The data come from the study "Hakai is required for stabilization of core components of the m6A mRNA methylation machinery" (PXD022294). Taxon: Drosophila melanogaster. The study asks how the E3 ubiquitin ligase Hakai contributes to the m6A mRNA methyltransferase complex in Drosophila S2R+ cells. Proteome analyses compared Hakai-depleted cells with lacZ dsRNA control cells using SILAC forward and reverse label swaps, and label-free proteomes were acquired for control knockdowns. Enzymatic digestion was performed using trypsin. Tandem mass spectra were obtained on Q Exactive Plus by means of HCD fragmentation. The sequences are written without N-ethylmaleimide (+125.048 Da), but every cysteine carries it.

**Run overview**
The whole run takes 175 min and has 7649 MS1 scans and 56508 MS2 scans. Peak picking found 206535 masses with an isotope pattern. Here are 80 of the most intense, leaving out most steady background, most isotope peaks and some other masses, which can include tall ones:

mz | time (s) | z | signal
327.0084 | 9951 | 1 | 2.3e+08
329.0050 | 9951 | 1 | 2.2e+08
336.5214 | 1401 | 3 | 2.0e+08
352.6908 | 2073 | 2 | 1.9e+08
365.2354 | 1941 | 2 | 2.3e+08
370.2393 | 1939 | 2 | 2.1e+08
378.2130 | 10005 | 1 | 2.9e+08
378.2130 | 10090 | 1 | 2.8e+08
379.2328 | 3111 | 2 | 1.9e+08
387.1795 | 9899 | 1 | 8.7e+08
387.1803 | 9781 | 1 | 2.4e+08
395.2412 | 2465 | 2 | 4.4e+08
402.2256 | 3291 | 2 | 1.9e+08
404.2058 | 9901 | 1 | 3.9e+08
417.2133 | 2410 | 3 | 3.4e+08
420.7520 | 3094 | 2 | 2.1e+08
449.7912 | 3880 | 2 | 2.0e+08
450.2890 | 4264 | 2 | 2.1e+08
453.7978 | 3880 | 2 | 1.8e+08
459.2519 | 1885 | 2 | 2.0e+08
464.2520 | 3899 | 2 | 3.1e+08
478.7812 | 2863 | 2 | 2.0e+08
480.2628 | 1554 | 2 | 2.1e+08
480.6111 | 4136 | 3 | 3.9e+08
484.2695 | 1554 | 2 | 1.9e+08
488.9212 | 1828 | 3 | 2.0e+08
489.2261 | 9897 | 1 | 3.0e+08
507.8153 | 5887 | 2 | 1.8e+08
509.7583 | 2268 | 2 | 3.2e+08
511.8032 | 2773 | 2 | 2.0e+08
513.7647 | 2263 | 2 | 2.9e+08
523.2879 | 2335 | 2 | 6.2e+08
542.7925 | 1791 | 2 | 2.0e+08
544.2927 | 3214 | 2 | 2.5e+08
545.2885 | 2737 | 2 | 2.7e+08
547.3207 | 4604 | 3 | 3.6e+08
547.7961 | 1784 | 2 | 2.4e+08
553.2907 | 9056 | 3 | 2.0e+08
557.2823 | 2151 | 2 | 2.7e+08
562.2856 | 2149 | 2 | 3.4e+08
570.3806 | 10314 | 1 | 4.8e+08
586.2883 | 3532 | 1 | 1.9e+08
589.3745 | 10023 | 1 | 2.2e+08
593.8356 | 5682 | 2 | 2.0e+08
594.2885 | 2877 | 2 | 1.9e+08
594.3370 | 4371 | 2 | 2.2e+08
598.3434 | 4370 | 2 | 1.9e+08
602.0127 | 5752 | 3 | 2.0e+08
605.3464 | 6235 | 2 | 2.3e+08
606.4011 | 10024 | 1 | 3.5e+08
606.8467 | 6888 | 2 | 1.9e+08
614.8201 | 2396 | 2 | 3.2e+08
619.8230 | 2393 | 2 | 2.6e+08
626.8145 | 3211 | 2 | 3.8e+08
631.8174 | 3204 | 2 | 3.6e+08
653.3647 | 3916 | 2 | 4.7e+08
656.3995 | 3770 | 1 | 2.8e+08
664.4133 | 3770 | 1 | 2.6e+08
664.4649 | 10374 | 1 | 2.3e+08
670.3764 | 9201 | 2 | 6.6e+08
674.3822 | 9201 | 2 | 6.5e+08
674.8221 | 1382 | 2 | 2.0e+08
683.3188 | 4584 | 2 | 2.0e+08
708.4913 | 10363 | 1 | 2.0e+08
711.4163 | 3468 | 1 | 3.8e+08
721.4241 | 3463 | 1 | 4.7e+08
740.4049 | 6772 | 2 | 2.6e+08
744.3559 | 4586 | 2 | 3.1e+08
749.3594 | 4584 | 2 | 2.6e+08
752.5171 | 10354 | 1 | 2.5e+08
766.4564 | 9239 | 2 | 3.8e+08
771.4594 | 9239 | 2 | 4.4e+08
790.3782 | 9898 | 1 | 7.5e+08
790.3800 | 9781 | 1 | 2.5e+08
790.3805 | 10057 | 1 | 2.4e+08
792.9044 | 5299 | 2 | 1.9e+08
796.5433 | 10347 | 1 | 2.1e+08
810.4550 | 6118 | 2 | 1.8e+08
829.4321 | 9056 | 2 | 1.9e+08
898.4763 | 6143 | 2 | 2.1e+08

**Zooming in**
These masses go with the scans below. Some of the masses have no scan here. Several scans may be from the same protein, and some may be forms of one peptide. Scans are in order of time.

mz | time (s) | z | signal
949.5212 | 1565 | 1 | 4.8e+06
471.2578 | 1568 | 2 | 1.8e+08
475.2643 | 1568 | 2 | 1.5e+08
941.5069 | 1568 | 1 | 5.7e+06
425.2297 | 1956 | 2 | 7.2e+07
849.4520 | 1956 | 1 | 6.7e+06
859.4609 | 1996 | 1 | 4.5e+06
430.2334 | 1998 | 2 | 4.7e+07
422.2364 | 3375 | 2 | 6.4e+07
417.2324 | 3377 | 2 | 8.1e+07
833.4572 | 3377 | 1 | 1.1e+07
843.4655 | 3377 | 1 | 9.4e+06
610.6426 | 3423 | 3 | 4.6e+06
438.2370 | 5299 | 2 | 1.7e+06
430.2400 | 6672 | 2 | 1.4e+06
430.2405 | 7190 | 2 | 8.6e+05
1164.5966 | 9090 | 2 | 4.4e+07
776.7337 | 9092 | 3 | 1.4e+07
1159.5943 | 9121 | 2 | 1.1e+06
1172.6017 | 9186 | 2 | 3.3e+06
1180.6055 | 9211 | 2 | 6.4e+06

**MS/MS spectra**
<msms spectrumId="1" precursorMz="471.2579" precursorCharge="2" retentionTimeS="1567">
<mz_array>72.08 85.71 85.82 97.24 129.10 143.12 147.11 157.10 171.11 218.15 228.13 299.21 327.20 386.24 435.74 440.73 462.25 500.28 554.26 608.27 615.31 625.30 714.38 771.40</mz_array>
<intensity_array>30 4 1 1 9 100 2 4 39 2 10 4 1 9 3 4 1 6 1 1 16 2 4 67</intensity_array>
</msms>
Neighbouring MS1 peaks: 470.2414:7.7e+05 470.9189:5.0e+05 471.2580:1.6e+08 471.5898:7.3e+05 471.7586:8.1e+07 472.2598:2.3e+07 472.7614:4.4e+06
Assignments: [(147.11, "y1 +K"), (218.15, "y2 +A"), (386.24, "y4 +PA"), (500.28, "y5 +N"), (615.31, "y6 +D"), (714.38, "y7 +V"), (771.40, "y8 +G"), (435.74, "y9++ +V"), (171.11, "b2 +AV"), (228.13, "b3 +G"), (327.20, "b4 +V"), (129.10, "y1-H2O"), (143.12, "a2"), (299.21, "a4"), (462.25, "precursor-H2O++"), (157.10, "int. VG"), (72.08, "imm(V)")]
Likeliest peptide: AVGVDNPAAK
P(correct): 0.99
From: T-complex protein 1 subunit beta (CCT2, Q9W392)

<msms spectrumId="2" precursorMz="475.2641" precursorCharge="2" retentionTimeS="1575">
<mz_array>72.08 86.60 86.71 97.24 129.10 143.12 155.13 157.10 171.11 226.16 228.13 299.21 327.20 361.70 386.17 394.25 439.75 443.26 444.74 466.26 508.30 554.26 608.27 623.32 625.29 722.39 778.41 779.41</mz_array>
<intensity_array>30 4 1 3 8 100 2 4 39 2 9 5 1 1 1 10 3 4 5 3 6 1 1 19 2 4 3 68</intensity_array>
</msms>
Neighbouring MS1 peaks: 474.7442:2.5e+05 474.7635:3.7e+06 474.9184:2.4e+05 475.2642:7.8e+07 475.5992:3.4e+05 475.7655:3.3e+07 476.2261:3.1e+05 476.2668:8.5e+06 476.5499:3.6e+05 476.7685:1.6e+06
Relative to scan 1, the neutral mass is about 8.01 Da heavier. Shared peaks include scan 1's b2, b3 and b4. Shifted by that mass: scan 1's y1 to 155.13, y2 to 226.16, y4 to 394.25, y5 to 508.30, y6 to 623.32.
Assignments: [(155.13, "y1 +K[Label:13C(6)15N(2)]"), (226.16, "y2 +A"), (394.25, "y4 +PA"), (508.30, "y5 +N"), (623.32, "y6 +D"), (722.39, "y7 +V"), (361.70, "y7++"), (779.41, "y8 +G"), (439.75, "y9++ +V"), (171.11, "b2 +AV"), (228.13, "b3 +G"), (327.20, "b4 +V"), (143.12, "a2"), (299.21, "a4"), (466.26, "precursor-H2O++"), (129.10, "int. VG-CO"), (157.10, "int. VG"), (386.17, "int. GVDN"), (72.08, "imm(V)")]
Likeliest peptide: AVGVDNPAAK[Label:13C(6)15N(2)]
P(correct): 0.99
From: T-complex protein 1 subunit beta (CCT2, Q9W392)

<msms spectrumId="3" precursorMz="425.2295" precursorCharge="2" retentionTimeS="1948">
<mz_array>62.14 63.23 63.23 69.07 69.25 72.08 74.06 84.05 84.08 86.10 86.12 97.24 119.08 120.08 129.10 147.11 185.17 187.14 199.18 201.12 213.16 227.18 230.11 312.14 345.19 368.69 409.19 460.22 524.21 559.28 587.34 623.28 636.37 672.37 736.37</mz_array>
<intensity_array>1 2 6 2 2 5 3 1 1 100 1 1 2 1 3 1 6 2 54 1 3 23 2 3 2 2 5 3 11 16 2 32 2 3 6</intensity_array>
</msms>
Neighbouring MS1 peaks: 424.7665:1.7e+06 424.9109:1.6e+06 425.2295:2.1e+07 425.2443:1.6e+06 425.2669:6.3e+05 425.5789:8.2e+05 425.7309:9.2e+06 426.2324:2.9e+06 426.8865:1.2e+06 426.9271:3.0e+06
Assignments: [(409.19, "y3 +M[Oxidation]SR"), (524.21, "y4 +D"), (623.28, "y5 +V"), (312.14, "y5++"), (736.37, "y6 +L"), (368.69, "y6++"), (227.18, "b2 +IL"), (345.19, "y3-CH4SO"), (460.22, "y4-CH4SO"), (559.28, "y5-CH4SO"), (672.37, "y6-CH4SO"), (199.18, "a2"), (185.17, "int. LV-CO"), (213.16, "int. LV"), (72.08, "imm(V)"), (86.10, "imm(L/I)")]
Likeliest peptide: ILVDM[Oxidation]SR
P(correct): 0.95
From: T-complex protein 1 subunit beta (CCT2, Q9W392)

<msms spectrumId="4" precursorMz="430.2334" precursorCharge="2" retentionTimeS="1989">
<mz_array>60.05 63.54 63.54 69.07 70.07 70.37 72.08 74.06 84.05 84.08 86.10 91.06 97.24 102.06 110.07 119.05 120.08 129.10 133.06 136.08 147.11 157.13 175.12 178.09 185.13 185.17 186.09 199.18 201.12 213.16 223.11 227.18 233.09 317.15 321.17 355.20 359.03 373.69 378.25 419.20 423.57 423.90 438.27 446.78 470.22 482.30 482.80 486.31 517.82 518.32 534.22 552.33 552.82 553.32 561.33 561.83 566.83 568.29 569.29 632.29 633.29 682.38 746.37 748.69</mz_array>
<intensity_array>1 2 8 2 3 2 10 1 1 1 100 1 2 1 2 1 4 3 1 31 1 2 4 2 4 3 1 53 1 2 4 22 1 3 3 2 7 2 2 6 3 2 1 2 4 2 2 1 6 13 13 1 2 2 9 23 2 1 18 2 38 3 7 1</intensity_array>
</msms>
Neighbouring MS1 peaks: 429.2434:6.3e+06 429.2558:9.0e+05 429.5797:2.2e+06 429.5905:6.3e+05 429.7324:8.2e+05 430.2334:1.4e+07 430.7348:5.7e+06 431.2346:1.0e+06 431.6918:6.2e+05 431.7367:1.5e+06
Compared with scan 3, this peptide measures about 10.01 Da heavier. Recurring here: scan 3's b2. Moved by the same mass, divided by the ion's charge: scan 3's y3 to 419.20, y4 to 534.22, y5 to 633.29, y5++ to 317.15, y6 to 746.37.
Assignments: [(185.13, "y1 +R[Label:13C(6)15N(4)]"), (419.20, "y3 +M[Oxidation]S"), (534.22, "y4 +D"), (633.29, "y5 +V"), (317.15, "y5++"), (746.37, "y6 +L"), (373.69, "y6++"), (227.18, "b2 +IL"), (355.20, "y3-CH4SO"), (470.22, "y4-CH4SO"), (569.29, "y5-CH4SO"), (682.38, "y6-CH4SO"), (199.18, "a2"), (185.17, "int. LV-CO"), (213.16, "int. LV"), (60.05, "imm(S)"), (72.08, "imm(V)"), (86.10, "imm(L/I)")]
Likeliest peptide: ILVDM[Oxidation]SR[Label:13C(6)15N(4)]
P(correct): 0.98
From: T-complex protein 1 subunit beta (CCT2, Q9W392)

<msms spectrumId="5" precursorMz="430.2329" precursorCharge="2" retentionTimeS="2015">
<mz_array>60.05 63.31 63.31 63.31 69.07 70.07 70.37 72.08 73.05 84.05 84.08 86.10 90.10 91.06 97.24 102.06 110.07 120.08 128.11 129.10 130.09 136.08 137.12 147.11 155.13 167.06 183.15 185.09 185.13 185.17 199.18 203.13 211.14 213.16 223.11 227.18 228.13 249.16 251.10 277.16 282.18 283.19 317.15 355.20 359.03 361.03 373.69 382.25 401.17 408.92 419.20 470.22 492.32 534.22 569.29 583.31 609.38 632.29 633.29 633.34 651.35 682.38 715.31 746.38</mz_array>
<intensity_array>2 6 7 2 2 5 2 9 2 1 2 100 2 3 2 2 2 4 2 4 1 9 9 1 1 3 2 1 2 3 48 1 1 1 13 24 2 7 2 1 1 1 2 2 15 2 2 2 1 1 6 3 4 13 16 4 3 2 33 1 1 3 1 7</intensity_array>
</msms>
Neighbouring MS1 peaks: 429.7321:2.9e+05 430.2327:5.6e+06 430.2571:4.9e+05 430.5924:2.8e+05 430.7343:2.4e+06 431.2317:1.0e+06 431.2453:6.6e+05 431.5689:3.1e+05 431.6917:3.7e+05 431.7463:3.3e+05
Same precursor as scan 4 and at about the same time. Recurring here: scan 4's b2, y1, y3, y4, y5, y5++, y6 and y6++.
Assignments: [(185.13, "y1 +R[Label:13C(6)15N(4)]"), (419.20, "y3 +M[Oxidation]S"), (534.22, "y4 +D"), (633.29, "y5 +V"), (317.15, "y5++"), (746.38, "y6 +L"), (373.69, "y6++"), (227.18, "b2 +IL"), (355.20, "y3-CH4SO"), (470.22, "y4-CH4SO"), (569.29, "y5-CH4SO"), (682.38, "y6-CH4SO"), (199.18, "a2"), (185.17, "int. LV-CO"), (213.16, "int. LV"), (60.05, "imm(S)"), (72.08, "imm(V)"), (86.10, "imm(L/I)")]
Likeliest peptide: ILVDM[Oxidation]SR[Label:13C(6)15N(4)]
P(correct): 0.98
From: T-complex protein 1 subunit beta (CCT2, Q9W392)

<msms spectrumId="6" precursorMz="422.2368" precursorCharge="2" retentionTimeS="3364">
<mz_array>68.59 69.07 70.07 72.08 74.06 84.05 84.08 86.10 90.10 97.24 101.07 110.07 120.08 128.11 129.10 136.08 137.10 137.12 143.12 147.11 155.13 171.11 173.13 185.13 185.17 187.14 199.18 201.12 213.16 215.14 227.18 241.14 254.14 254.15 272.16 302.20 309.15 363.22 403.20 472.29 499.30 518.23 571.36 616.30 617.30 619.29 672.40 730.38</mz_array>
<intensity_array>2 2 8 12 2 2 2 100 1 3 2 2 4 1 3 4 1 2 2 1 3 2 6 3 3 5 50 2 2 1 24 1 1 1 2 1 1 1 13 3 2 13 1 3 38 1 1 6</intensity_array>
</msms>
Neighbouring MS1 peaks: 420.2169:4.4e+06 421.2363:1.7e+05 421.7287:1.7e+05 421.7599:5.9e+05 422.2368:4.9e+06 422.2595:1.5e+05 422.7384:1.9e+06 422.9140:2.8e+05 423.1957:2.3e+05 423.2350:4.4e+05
Compared with scan 5, the neutral mass is about 15.99 Da lighter. Recurring here: that scan's b2 and y1. Shifted by that mass, divided by the ion's charge: that scan's y3 to 403.20, y4 to 518.23, y5 to 617.30, y5++ to 309.15, y6 to 730.38.
Assignments: [(185.13, "y1 +R[Label:13C(6)15N(4)]"), (272.16, "y2 +S"), (403.20, "y3 +M"), (518.23, "y4 +D"), (617.30, "y5 +V"), (309.15, "y5++"), (730.38, "y6 +L"), (227.18, "b2 +IL"), (254.15, "y2-H2O"), (199.18, "a2"), (185.17, "int. LV-CO"), (213.16, "int. LV"), (72.08, "imm(V)"), (86.10, "imm(L/I)")]
Likeliest peptide: ILVDMSR[Label:13C(6)15N(4)]
P(correct): 0.99
From: T-complex protein 1 subunit beta (CCT2, Q9W392)

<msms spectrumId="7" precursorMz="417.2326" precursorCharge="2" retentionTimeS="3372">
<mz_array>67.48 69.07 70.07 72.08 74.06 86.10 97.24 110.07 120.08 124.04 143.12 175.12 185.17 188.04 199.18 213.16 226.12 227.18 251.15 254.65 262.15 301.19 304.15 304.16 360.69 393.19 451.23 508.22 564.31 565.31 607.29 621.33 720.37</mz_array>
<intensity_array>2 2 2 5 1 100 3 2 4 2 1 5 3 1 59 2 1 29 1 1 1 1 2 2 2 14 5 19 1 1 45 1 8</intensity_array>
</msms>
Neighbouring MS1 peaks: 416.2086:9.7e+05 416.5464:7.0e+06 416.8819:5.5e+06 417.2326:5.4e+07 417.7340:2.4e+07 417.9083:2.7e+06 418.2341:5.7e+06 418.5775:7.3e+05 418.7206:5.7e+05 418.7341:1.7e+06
Relative to scan 6, this peptide measures about 10.01 Da lighter. The peaks in common include that scan's b2. Moved by the same mass: scan 6's y1 to 175.12, y2 to 262.15, y3 to 393.19, y4 to 508.22, y5 to 607.29.
Assignments: [(175.12, "y1 +R"), (262.15, "y2 +S"), (393.19, "y3 +M"), (508.22, "y4 +D"), (607.29, "y5 +V"), (304.15, "y5++"), (720.37, "y6 +L"), (360.69, "y6++"), (227.18, "b2 +IL"), (199.18, "a2"), (185.17, "int. LV-CO"), (213.16, "int. LV"), (72.08, "imm(V)"), (86.10, "imm(L/I)")]
Likeliest peptide: ILVDMSR
P(correct): 0.99
From: T-complex protein 1 subunit beta (CCT2, Q9W392)

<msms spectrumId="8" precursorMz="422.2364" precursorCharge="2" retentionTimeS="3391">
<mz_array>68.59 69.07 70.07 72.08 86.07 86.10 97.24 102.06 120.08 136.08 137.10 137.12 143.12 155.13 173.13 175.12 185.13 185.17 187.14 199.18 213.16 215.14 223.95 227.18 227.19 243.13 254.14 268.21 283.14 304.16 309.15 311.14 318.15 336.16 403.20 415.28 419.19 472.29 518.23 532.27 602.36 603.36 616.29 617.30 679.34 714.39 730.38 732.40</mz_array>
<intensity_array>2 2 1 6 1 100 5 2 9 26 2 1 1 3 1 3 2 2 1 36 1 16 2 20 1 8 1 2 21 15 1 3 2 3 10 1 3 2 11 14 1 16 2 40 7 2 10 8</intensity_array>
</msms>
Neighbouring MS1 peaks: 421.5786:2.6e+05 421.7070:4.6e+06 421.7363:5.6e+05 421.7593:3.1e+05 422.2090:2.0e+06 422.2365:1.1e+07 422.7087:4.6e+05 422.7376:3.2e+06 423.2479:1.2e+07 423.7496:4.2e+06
Same precursor as scan 6 and at about the same time. Recurring here: that scan's b2, y1, y3, y4, y5, y5++ and y6.
Assignments: [(185.13, "y1 +R[Label:13C(6)15N(4)]"), (403.20, "y3 +MS"), (518.23, "y4 +D"), (617.30, "y5 +V"), (309.15, "y5++"), (730.38, "y6 +L"), (227.18, "b2 +IL"), (199.18, "a2"), (185.17, "int. LV-CO"), (213.16, "int. LV"), (72.08, "imm(V)"), (86.10, "imm(L/I)")]
Likeliest peptide: ILVDMSR[Label:13C(6)15N(4)]
P(correct): 0.99
From: T-complex protein 1 subunit beta (CCT2, Q9W392)

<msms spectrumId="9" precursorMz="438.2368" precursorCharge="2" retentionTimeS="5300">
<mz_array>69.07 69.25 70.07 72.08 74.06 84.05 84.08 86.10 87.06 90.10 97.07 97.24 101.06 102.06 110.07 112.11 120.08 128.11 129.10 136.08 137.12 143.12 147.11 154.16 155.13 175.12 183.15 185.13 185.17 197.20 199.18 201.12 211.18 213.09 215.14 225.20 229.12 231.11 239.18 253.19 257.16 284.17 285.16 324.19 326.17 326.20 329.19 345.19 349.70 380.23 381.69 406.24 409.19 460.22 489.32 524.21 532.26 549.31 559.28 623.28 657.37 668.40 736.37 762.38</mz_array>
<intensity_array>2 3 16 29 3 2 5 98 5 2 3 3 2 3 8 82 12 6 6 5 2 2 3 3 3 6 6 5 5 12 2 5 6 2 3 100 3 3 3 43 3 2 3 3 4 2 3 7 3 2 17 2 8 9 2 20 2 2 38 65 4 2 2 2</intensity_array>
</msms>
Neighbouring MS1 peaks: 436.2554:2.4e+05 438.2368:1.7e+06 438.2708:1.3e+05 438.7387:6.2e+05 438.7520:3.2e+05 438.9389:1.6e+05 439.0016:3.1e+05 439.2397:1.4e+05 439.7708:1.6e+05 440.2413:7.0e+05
Compared with scan 3, the neutral mass is about 26.01 Da heavier. Shared peaks include scan 3's y3, y4, y5 and y6. Shifted by that mass: scan 3's b2 to 253.19.
Assignments: [(175.12, "y1 +R"), (409.19, "y3 +M[Oxidation]S"), (524.21, "y4 +D"), (623.28, "y5 +V"), (736.37, "y6 +L"), (253.19, "b2 +[Delta:H(2)C(2)]-IL"), (345.19, "y3-CH4SO"), (460.22, "y4-CH4SO"), (559.28, "y5-CH4SO"), (112.11, "a1"), (225.20, "a2"), (406.24, "precursor-CH4SO++"), (72.08, "imm(V)"), (86.10, "imm(L/I)")]
Likeliest peptide: [Delta:H(2)C(2)]-ILVDM[Oxidation]SR
P(correct): 0.75
From: T-complex protein 1 subunit beta (CCT2, Q9W392), if the peptide is right

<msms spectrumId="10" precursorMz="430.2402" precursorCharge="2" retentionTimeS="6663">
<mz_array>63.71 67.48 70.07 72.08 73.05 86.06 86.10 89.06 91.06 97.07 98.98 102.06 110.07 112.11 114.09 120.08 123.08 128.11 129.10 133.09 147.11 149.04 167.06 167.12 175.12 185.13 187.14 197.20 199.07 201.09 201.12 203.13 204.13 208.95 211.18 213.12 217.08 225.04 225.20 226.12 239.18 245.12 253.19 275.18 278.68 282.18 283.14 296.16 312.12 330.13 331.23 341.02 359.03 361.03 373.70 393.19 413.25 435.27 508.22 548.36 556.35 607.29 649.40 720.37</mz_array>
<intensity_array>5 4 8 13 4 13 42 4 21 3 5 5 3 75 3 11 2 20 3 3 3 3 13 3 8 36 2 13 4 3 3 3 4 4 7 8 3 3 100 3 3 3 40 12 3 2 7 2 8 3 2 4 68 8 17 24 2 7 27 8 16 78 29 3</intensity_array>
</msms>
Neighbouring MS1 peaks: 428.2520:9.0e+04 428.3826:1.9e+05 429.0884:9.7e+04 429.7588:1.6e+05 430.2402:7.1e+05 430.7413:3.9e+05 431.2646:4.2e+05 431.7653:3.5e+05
Against scan 7, the neutral mass is about 26.02 Da heavier. Shared peaks include that scan's y1, y3, y4, y5 and y6. Moved by the same mass: that scan's b2 to 253.19.
Assignments: [(175.12, "y1 +R"), (393.19, "y3 +MS"), (508.22, "y4 +D"), (607.29, "y5 +V"), (720.37, "y6 +L"), (253.19, "b2 +[Delta:H(2)C(2)]-IL"), (245.12, "y2-NH3"), (112.11, "a1"), (225.20, "a2"), (72.08, "imm(V)"), (86.10, "imm(L/I)")]
Likeliest peptide: [Delta:H(2)C(2)]-ILVDMSR
P(correct): 0.85
From: T-complex protein 1 subunit beta (CCT2, Q9W392)

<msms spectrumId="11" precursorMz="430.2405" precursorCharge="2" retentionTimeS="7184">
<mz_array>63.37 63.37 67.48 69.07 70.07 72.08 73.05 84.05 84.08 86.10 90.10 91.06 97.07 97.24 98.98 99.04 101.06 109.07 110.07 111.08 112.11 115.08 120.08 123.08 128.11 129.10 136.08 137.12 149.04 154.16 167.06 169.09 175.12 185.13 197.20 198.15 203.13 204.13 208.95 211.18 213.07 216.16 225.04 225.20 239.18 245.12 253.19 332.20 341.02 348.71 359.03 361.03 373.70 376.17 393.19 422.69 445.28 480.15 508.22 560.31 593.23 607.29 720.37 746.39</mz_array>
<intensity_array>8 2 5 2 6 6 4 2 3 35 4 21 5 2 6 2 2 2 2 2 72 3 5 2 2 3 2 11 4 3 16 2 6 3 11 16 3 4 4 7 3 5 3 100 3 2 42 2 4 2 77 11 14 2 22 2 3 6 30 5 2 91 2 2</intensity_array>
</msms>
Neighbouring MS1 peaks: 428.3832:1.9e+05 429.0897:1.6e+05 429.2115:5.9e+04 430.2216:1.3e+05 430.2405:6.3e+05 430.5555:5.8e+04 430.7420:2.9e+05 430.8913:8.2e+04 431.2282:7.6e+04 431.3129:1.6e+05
Same precursor as scan 10, but 9 min later. The peaks in common include that scan's b2, y1, y3, y4, y5 and y6.
Assignments: [(175.12, "y1 +R"), (393.19, "y3 +MS"), (508.22, "y4 +D"), (607.29, "y5 +V"), (720.37, "y6 +L"), (253.19, "b2 +[Delta:H(2)C(2)]-IL"), (245.12, "y2-NH3"), (376.17, "y3-NH3"), (112.11, "a1"), (225.20, "a2"), (72.08, "imm(V)"), (86.10, "imm(L/I)")]
Likeliest peptide: [Delta:H(2)C(2)]-ILVDMSR
P(correct): 0.80
From: T-complex protein 1 subunit beta (CCT2, Q9W392), if the peptide is right

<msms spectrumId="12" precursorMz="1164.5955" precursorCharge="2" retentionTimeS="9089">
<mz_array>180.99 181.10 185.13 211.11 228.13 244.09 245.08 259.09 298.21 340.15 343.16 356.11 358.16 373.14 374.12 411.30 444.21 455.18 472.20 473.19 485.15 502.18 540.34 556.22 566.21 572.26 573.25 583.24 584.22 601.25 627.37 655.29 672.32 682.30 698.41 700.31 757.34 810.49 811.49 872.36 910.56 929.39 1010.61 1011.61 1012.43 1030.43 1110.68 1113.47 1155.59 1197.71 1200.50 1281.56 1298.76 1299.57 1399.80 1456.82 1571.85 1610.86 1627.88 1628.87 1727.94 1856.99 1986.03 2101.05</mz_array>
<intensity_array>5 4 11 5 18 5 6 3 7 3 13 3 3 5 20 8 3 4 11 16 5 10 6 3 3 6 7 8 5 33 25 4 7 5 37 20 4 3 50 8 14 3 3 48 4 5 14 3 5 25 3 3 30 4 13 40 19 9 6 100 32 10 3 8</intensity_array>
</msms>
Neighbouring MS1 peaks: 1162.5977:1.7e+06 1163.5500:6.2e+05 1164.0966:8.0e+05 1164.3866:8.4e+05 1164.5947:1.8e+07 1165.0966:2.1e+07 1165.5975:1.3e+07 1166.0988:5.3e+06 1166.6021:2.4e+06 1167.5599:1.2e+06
Assignments: [(185.13, "y1 +R[Label:13C(6)15N(4)]"), (298.21, "y2 +L"), (411.30, "y3 +L"), (540.34, "y4 +E"), (627.37, "y5 +S"), (698.41, "y6 +A"), (811.49, "y7 +L"), (910.56, "y8 +V"), (1011.61, "y9 +T"), (1110.68, "y10 +V"), (1197.71, "y11 +S"), (1298.76, "y12 +T"), (1399.80, "y13 +T"), (1456.82, "y14 +G"), (1571.85, "y15 +D"), (1628.87, "y16 +G"), (1727.94, "y17 +V"), (1856.99, "y18 +E"), (1986.03, "y19 +E"), (2101.05, "y20 +D"), (228.13, "b2 +VQ"), (343.16, "b3 +D"), (472.20, "b4 +E"), (601.25, "b5 +E"), (700.31, "b6 +V"), (757.34, "b7 +G"), (872.36, "b8 +D"), (929.39, "b9 +G"), (1030.43, "b10 +T"), (1610.86, "y16-H2O"), (211.11, "b2-NH3"), (455.18, "b4-NH3"), (583.24, "b5-H2O"), (584.22, "b5-NH3"), (682.30, "b6-H2O"), (1113.47, "b11-H2O"), (1200.50, "b12-H2O"), (1299.57, "b13-H2O"), (444.21, "a4"), (573.25, "a5"), (672.32, "a6"), (1155.59, "precursor-H2O++"), (244.09, "int. QD"), (245.08, "int. DE"), (259.09, "int. EE"), (340.15, "int. EEV-H2O"), (356.11, "int. DEE-H2O"), (358.16, "int. EEV"), (373.14, "int. QDE"), (374.12, "int. DEE"), (473.19, "int. DEEV"), (502.18, "int. QDEE")]
Likeliest peptide: VQDEEVGDGTTSVTVLASELLR[Label:13C(6)15N(4)]
P(correct): 0.99
From: T-complex protein 1 subunit beta (CCT2, Q9W392)

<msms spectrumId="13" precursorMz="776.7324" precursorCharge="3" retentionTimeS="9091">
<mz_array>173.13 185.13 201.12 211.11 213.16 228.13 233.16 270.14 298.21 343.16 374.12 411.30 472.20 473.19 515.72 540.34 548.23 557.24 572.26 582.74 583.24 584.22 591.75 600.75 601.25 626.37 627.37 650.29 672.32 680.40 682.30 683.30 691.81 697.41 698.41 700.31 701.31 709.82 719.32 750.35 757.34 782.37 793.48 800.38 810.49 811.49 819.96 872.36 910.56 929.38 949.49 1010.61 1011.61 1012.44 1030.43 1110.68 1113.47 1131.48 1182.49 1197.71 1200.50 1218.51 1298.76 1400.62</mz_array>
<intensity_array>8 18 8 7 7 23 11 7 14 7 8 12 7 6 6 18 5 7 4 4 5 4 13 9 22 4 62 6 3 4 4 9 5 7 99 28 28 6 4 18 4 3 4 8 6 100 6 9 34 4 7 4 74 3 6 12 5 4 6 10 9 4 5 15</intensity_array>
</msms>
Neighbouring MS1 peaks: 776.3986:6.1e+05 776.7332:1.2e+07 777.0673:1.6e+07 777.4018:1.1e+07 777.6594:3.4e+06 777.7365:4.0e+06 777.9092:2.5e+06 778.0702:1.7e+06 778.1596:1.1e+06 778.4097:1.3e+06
The same neutral mass as scan 12, in a different charge state and at about the same time. Shared peaks include scan 12's y5, y6, y7, y8, y9, y10, y11 and y12.
Assignments: [(185.13, "y1 +R[Label:13C(6)15N(4)]"), (298.21, "y2 +L"), (411.30, "y3 +L"), (540.34, "y4 +E"), (627.37, "y5 +S"), (698.41, "y6 +A"), (811.49, "y7 +L"), (910.56, "y8 +V"), (1011.61, "y9 +T"), (1110.68, "y10 +V"), (1197.71, "y11 +S"), (1298.76, "y12 +T"), (228.13, "b2 +VQ"), (343.16, "b3 +D"), (472.20, "b4 +E"), (601.25, "b5 +E"), (700.31, "b6 +V"), (757.34, "b7 +G"), (872.36, "b8 +D"), (929.38, "b9 +G"), (1030.43, "b10 +T"), (1131.48, "b11 +T"), (1218.51, "b12 +S"), (680.40, "y6-H2O"), (793.48, "y7-H2O"), (211.11, "b2-NH3"), (583.24, "b5-H2O"), (584.22, "b5-NH3"), (682.30, "b6-H2O"), (1113.47, "b11-H2O"), (1200.50, "b12-H2O"), (1400.62, "b14-H2O"), (672.32, "a6"), (173.13, "int. VT-CO"), (201.12, "int. VT"), (213.16, "int. VL"), (374.12, "int. DEE"), (473.19, "int. DEEV")]
Likeliest peptide: VQDEEVGDGTTSVTVLASELLR[Label:13C(6)15N(4)]
P(correct): 0.99
From: T-complex protein 1 subunit beta (CCT2, Q9W392)

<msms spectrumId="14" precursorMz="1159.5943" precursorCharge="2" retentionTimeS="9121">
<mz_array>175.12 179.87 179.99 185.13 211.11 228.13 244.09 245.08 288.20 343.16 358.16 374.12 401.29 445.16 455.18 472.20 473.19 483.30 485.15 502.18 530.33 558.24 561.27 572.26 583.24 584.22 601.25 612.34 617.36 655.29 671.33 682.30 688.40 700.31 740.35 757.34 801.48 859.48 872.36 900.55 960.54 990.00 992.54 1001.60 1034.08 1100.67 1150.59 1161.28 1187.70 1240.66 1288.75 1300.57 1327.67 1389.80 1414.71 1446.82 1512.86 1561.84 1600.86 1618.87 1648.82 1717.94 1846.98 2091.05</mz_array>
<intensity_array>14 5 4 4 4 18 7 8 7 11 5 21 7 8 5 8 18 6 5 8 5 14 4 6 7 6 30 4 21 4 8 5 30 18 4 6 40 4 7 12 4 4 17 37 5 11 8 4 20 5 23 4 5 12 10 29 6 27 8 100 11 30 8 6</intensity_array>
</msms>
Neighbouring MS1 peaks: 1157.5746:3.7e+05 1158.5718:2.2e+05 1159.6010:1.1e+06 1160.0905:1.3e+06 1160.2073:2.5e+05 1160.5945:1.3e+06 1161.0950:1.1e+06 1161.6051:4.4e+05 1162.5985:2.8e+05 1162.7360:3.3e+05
Against scan 13, the neutral mass is about 10.00 Da lighter. The peaks in common include scan 13's b2, b3, b4, b5, b6, b7 and b8. Moved by the same mass: that scan's y2 to 288.20, y3 to 401.29, y4 to 530.33, y5 to 617.36, y6 to 688.40.
Assignments: [(175.12, "y1 +R"), (288.20, "y2 +L"), (401.29, "y3 +L"), (530.33, "y4 +E"), (617.36, "y5 +S"), (688.40, "y6 +A"), (801.48, "y7 +L"), (900.55, "y8 +V"), (1001.60, "y9 +T"), (1100.67, "y10 +V"), (1187.70, "y11 +S"), (1288.75, "y12 +T"), (1389.80, "y13 +T"), (1446.82, "y14 +G"), (1561.84, "y15 +D"), (1618.87, "y16 +G"), (1717.94, "y17 +V"), (859.48, "y17++"), (1846.98, "y18 +E"), (2091.05, "y20 +DE"), (228.13, "b2 +VQ"), (343.16, "b3 +D"), (472.20, "b4 +E"), (601.25, "b5 +E"), (700.31, "b6 +V"), (757.34, "b7 +G"), (872.36, "b8 +D"), (1600.86, "y16-H2O"), (211.11, "b2-NH3"), (455.18, "b4-NH3"), (583.24, "b5-H2O"), (584.22, "b5-NH3"), (682.30, "b6-H2O"), (1150.59, "precursor-H2O++"), (185.13, "int. LA"), (244.09, "int. QD"), (245.08, "int. DE"), (358.16, "int. EEV"), (374.12, "int. DEE"), (473.19, "int. DEEV"), (502.18, "int. QDEE")]
Likeliest peptide: VQDEEVGDGTTSVTVLASELLR
P(correct): 0.99
From: T-complex protein 1 subunit beta (CCT2, Q9W392)

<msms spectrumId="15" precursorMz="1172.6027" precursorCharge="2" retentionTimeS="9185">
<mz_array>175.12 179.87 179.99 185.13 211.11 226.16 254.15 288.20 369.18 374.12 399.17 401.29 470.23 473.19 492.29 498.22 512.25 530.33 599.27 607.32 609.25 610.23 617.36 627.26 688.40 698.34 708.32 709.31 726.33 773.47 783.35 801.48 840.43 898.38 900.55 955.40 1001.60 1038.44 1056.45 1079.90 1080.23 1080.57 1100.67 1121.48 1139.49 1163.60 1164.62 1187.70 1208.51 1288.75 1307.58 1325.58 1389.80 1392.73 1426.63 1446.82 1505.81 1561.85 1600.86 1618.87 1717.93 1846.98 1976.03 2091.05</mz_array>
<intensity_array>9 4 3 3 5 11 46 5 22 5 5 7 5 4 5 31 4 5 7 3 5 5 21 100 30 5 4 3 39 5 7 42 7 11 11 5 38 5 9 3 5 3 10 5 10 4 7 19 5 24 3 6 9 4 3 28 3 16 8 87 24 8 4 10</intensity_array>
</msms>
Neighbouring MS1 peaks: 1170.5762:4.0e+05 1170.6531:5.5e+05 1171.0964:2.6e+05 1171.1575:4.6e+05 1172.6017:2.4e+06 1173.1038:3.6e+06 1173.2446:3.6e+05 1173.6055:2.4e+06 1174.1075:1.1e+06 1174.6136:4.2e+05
Against scan 14, this peptide measures about 26.02 Da heavier. Recurring here: that scan's y12, y13, y14, y15, y16, y17, y18 and y20. Moved by the same mass: that scan's b2 to 254.15, b3 to 369.18, b4 to 498.22, b5 to 627.26, b6 to 726.33.
Assignments: [(175.12, "y1 +R"), (288.20, "y2 +L"), (401.29, "y3 +L"), (530.33, "y4 +E"), (617.36, "y5 +S"), (688.40, "y6 +A"), (801.48, "y7 +L"), (900.55, "y8 +V"), (1001.60, "y9 +T"), (1100.67, "y10 +V"), (1187.70, "y11 +S"), (1288.75, "y12 +T"), (1389.80, "y13 +T"), (1446.82, "y14 +G"), (1561.85, "y15 +D"), (1618.87, "y16 +G"), (1717.93, "y17 +V"), (1846.98, "y18 +E"), (1976.03, "y19 +E"), (2091.05, "y20 +D"), (254.15, "b2 +[Delta:H(2)C(2)]-VQ"), (369.18, "b3 +D"), (498.22, "b4 +E"), (627.26, "b5 +E"), (726.33, "b6 +V"), (783.35, "b7 +G"), (898.38, "b8 +D"), (955.40, "b9 +G"), (1056.45, "b10 +T"), (1600.86, "y16-H2O"), (609.25, "b5-H2O"), (610.23, "b5-NH3"), (708.32, "b6-H2O"), (709.31, "b6-NH3"), (1038.44, "b10-H2O"), (1139.49, "b11-H2O"), (1325.58, "b13-H2O"), (1426.63, "b14-H2O"), (226.16, "a2"), (470.23, "a4"), (599.27, "a5"), (698.34, "a6"), (1163.60, "precursor-H2O++"), (185.13, "int. LA"), (374.12, "int. DEE"), (473.19, "int. DEEV")]
Likeliest peptide: [Delta:H(2)C(2)]-VQDEEVGDGTTSVTVLASELLR
P(correct): 0.70
From: T-complex protein 1 subunit beta (CCT2, Q9W392), if the peptide is right

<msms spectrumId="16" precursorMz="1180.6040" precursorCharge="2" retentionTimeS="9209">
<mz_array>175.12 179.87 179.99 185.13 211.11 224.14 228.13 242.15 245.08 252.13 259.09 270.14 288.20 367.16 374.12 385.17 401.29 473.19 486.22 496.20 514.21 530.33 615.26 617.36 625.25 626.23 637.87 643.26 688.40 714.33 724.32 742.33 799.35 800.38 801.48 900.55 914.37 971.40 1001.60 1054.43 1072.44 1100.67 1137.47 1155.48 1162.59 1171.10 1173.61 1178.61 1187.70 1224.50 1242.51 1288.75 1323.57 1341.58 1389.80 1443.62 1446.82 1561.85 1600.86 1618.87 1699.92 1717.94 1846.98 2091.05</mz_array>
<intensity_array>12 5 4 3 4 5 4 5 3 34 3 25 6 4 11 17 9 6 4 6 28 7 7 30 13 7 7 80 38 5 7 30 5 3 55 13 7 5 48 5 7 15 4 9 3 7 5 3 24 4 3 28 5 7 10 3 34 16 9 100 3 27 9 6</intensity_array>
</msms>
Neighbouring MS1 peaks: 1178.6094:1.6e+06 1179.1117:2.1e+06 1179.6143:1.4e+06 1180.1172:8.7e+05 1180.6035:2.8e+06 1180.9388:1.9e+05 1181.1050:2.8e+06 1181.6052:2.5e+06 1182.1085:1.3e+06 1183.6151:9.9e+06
Assignments: [(175.12, "y1 +R"), (288.20, "y2 +L"), (401.29, "y3 +L"), (530.33, "y4 +E"), (617.36, "y5 +S"), (688.40, "y6 +A"), (801.48, "y7 +L"), (900.55, "y8 +V"), (1001.60, "y9 +T"), (1100.67, "y10 +V"), (1187.70, "y11 +S"), (1288.75, "y12 +T"), (1389.80, "y13 +T"), (1446.82, "y14 +G"), (1561.85, "y15 +D"), (1618.87, "y16 +G"), (1717.94, "y17 +V"), (1846.98, "y18 +E"), (2091.05, "y20 +DE"), (270.14, "b2 +[Acetyl]-VQ"), (385.17, "b3 +D"), (514.21, "b4 +E"), (643.26, "b5 +E"), (742.33, "b6 +V"), (799.35, "b7 +G"), (914.37, "b8 +D"), (971.40, "b9 +G"), (1072.44, "b10 +T"), (1600.86, "y16-H2O"), (1699.92, "y17-H2O"), (252.13, "b2-H2O"), (367.16, "b3-H2O"), (496.20, "b4-H2O"), (625.25, "b5-H2O"), (626.23, "b5-NH3"), (724.32, "b6-H2O"), (1054.43, "b10-H2O"), (1155.48, "b11-H2O"), (1242.51, "b12-H2O"), (1341.58, "b13-H2O"), (1443.62, "b14-NH3"), (242.15, "a2"), (486.22, "a4"), (615.26, "a5"), (714.33, "a6"), (185.13, "int. LA"), (245.08, "int. DE"), (259.09, "int. EE"), (374.12, "int. DEE"), (473.19, "int. DEEV")]
Likeliest peptide: [Acetyl]-VQDEEVGDGTTSVTVLASELLR
P(correct): 0.30
From: T-complex protein 1 subunit beta (CCT2, Q9W392), if the peptide is right

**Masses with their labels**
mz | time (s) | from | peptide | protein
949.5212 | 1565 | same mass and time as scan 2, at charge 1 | AVGVDNPAAK[Label:13C(6)15N(2)] | CCT2
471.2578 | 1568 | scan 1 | AVGVDNPAAK | CCT2
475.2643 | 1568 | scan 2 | AVGVDNPAAK[Label:13C(6)15N(2)] | CCT2
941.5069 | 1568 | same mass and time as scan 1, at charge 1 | AVGVDNPAAK | CCT2
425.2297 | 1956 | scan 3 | ILVDM[Oxidation]SR | CCT2
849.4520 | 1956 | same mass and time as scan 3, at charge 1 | ILVDM[Oxidation]SR | CCT2
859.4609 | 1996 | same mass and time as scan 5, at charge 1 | ILVDM[Oxidation]SR[Label:13C(6)15N(4)] | CCT2
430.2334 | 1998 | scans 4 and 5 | ILVDM[Oxidation]SR[Label:13C(6)15N(4)] | CCT2
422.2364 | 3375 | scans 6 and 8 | ILVDMSR[Label:13C(6)15N(4)] | CCT2
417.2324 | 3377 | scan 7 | ILVDMSR | CCT2
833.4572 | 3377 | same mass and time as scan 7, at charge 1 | ILVDMSR | CCT2
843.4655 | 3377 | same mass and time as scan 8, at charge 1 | ILVDMSR[Label:13C(6)15N(4)] | CCT2
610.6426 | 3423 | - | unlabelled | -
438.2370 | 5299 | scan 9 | [Delta:H(2)C(2)]-ILVDM[Oxidation]SR (uncertain) | CCT2, if the peptide is right
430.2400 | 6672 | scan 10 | [Delta:H(2)C(2)]-ILVDMSR | CCT2
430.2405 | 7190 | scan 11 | [Delta:H(2)C(2)]-ILVDMSR (uncertain) | CCT2, if the peptide is right
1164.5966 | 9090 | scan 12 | VQDEEVGDGTTSVTVLASELLR[Label:13C(6)15N(4)] | CCT2
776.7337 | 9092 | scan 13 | VQDEEVGDGTTSVTVLASELLR[Label:13C(6)15N(4)] | CCT2
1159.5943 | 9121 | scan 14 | VQDEEVGDGTTSVTVLASELLR | CCT2
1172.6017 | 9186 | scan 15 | [Delta:H(2)C(2)]-VQDEEVGDGTTSVTVLASELLR (uncertain) | CCT2, if the peptide is right
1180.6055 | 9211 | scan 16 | [Acetyl]-VQDEEVGDGTTSVTVLASELLR (only a guess) | CCT2, if the peptide is right

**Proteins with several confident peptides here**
- Scans 1, 2, 3, 4, 5, 6, 7, 8, 10, 12, 13 and 14: 3 peptides of T-complex protein 1 subunit beta (CCT2, Q9W392). These scans cover residues 73-111 of its 535 residues. Scans 9, 11, 15 and 16 may belong here too.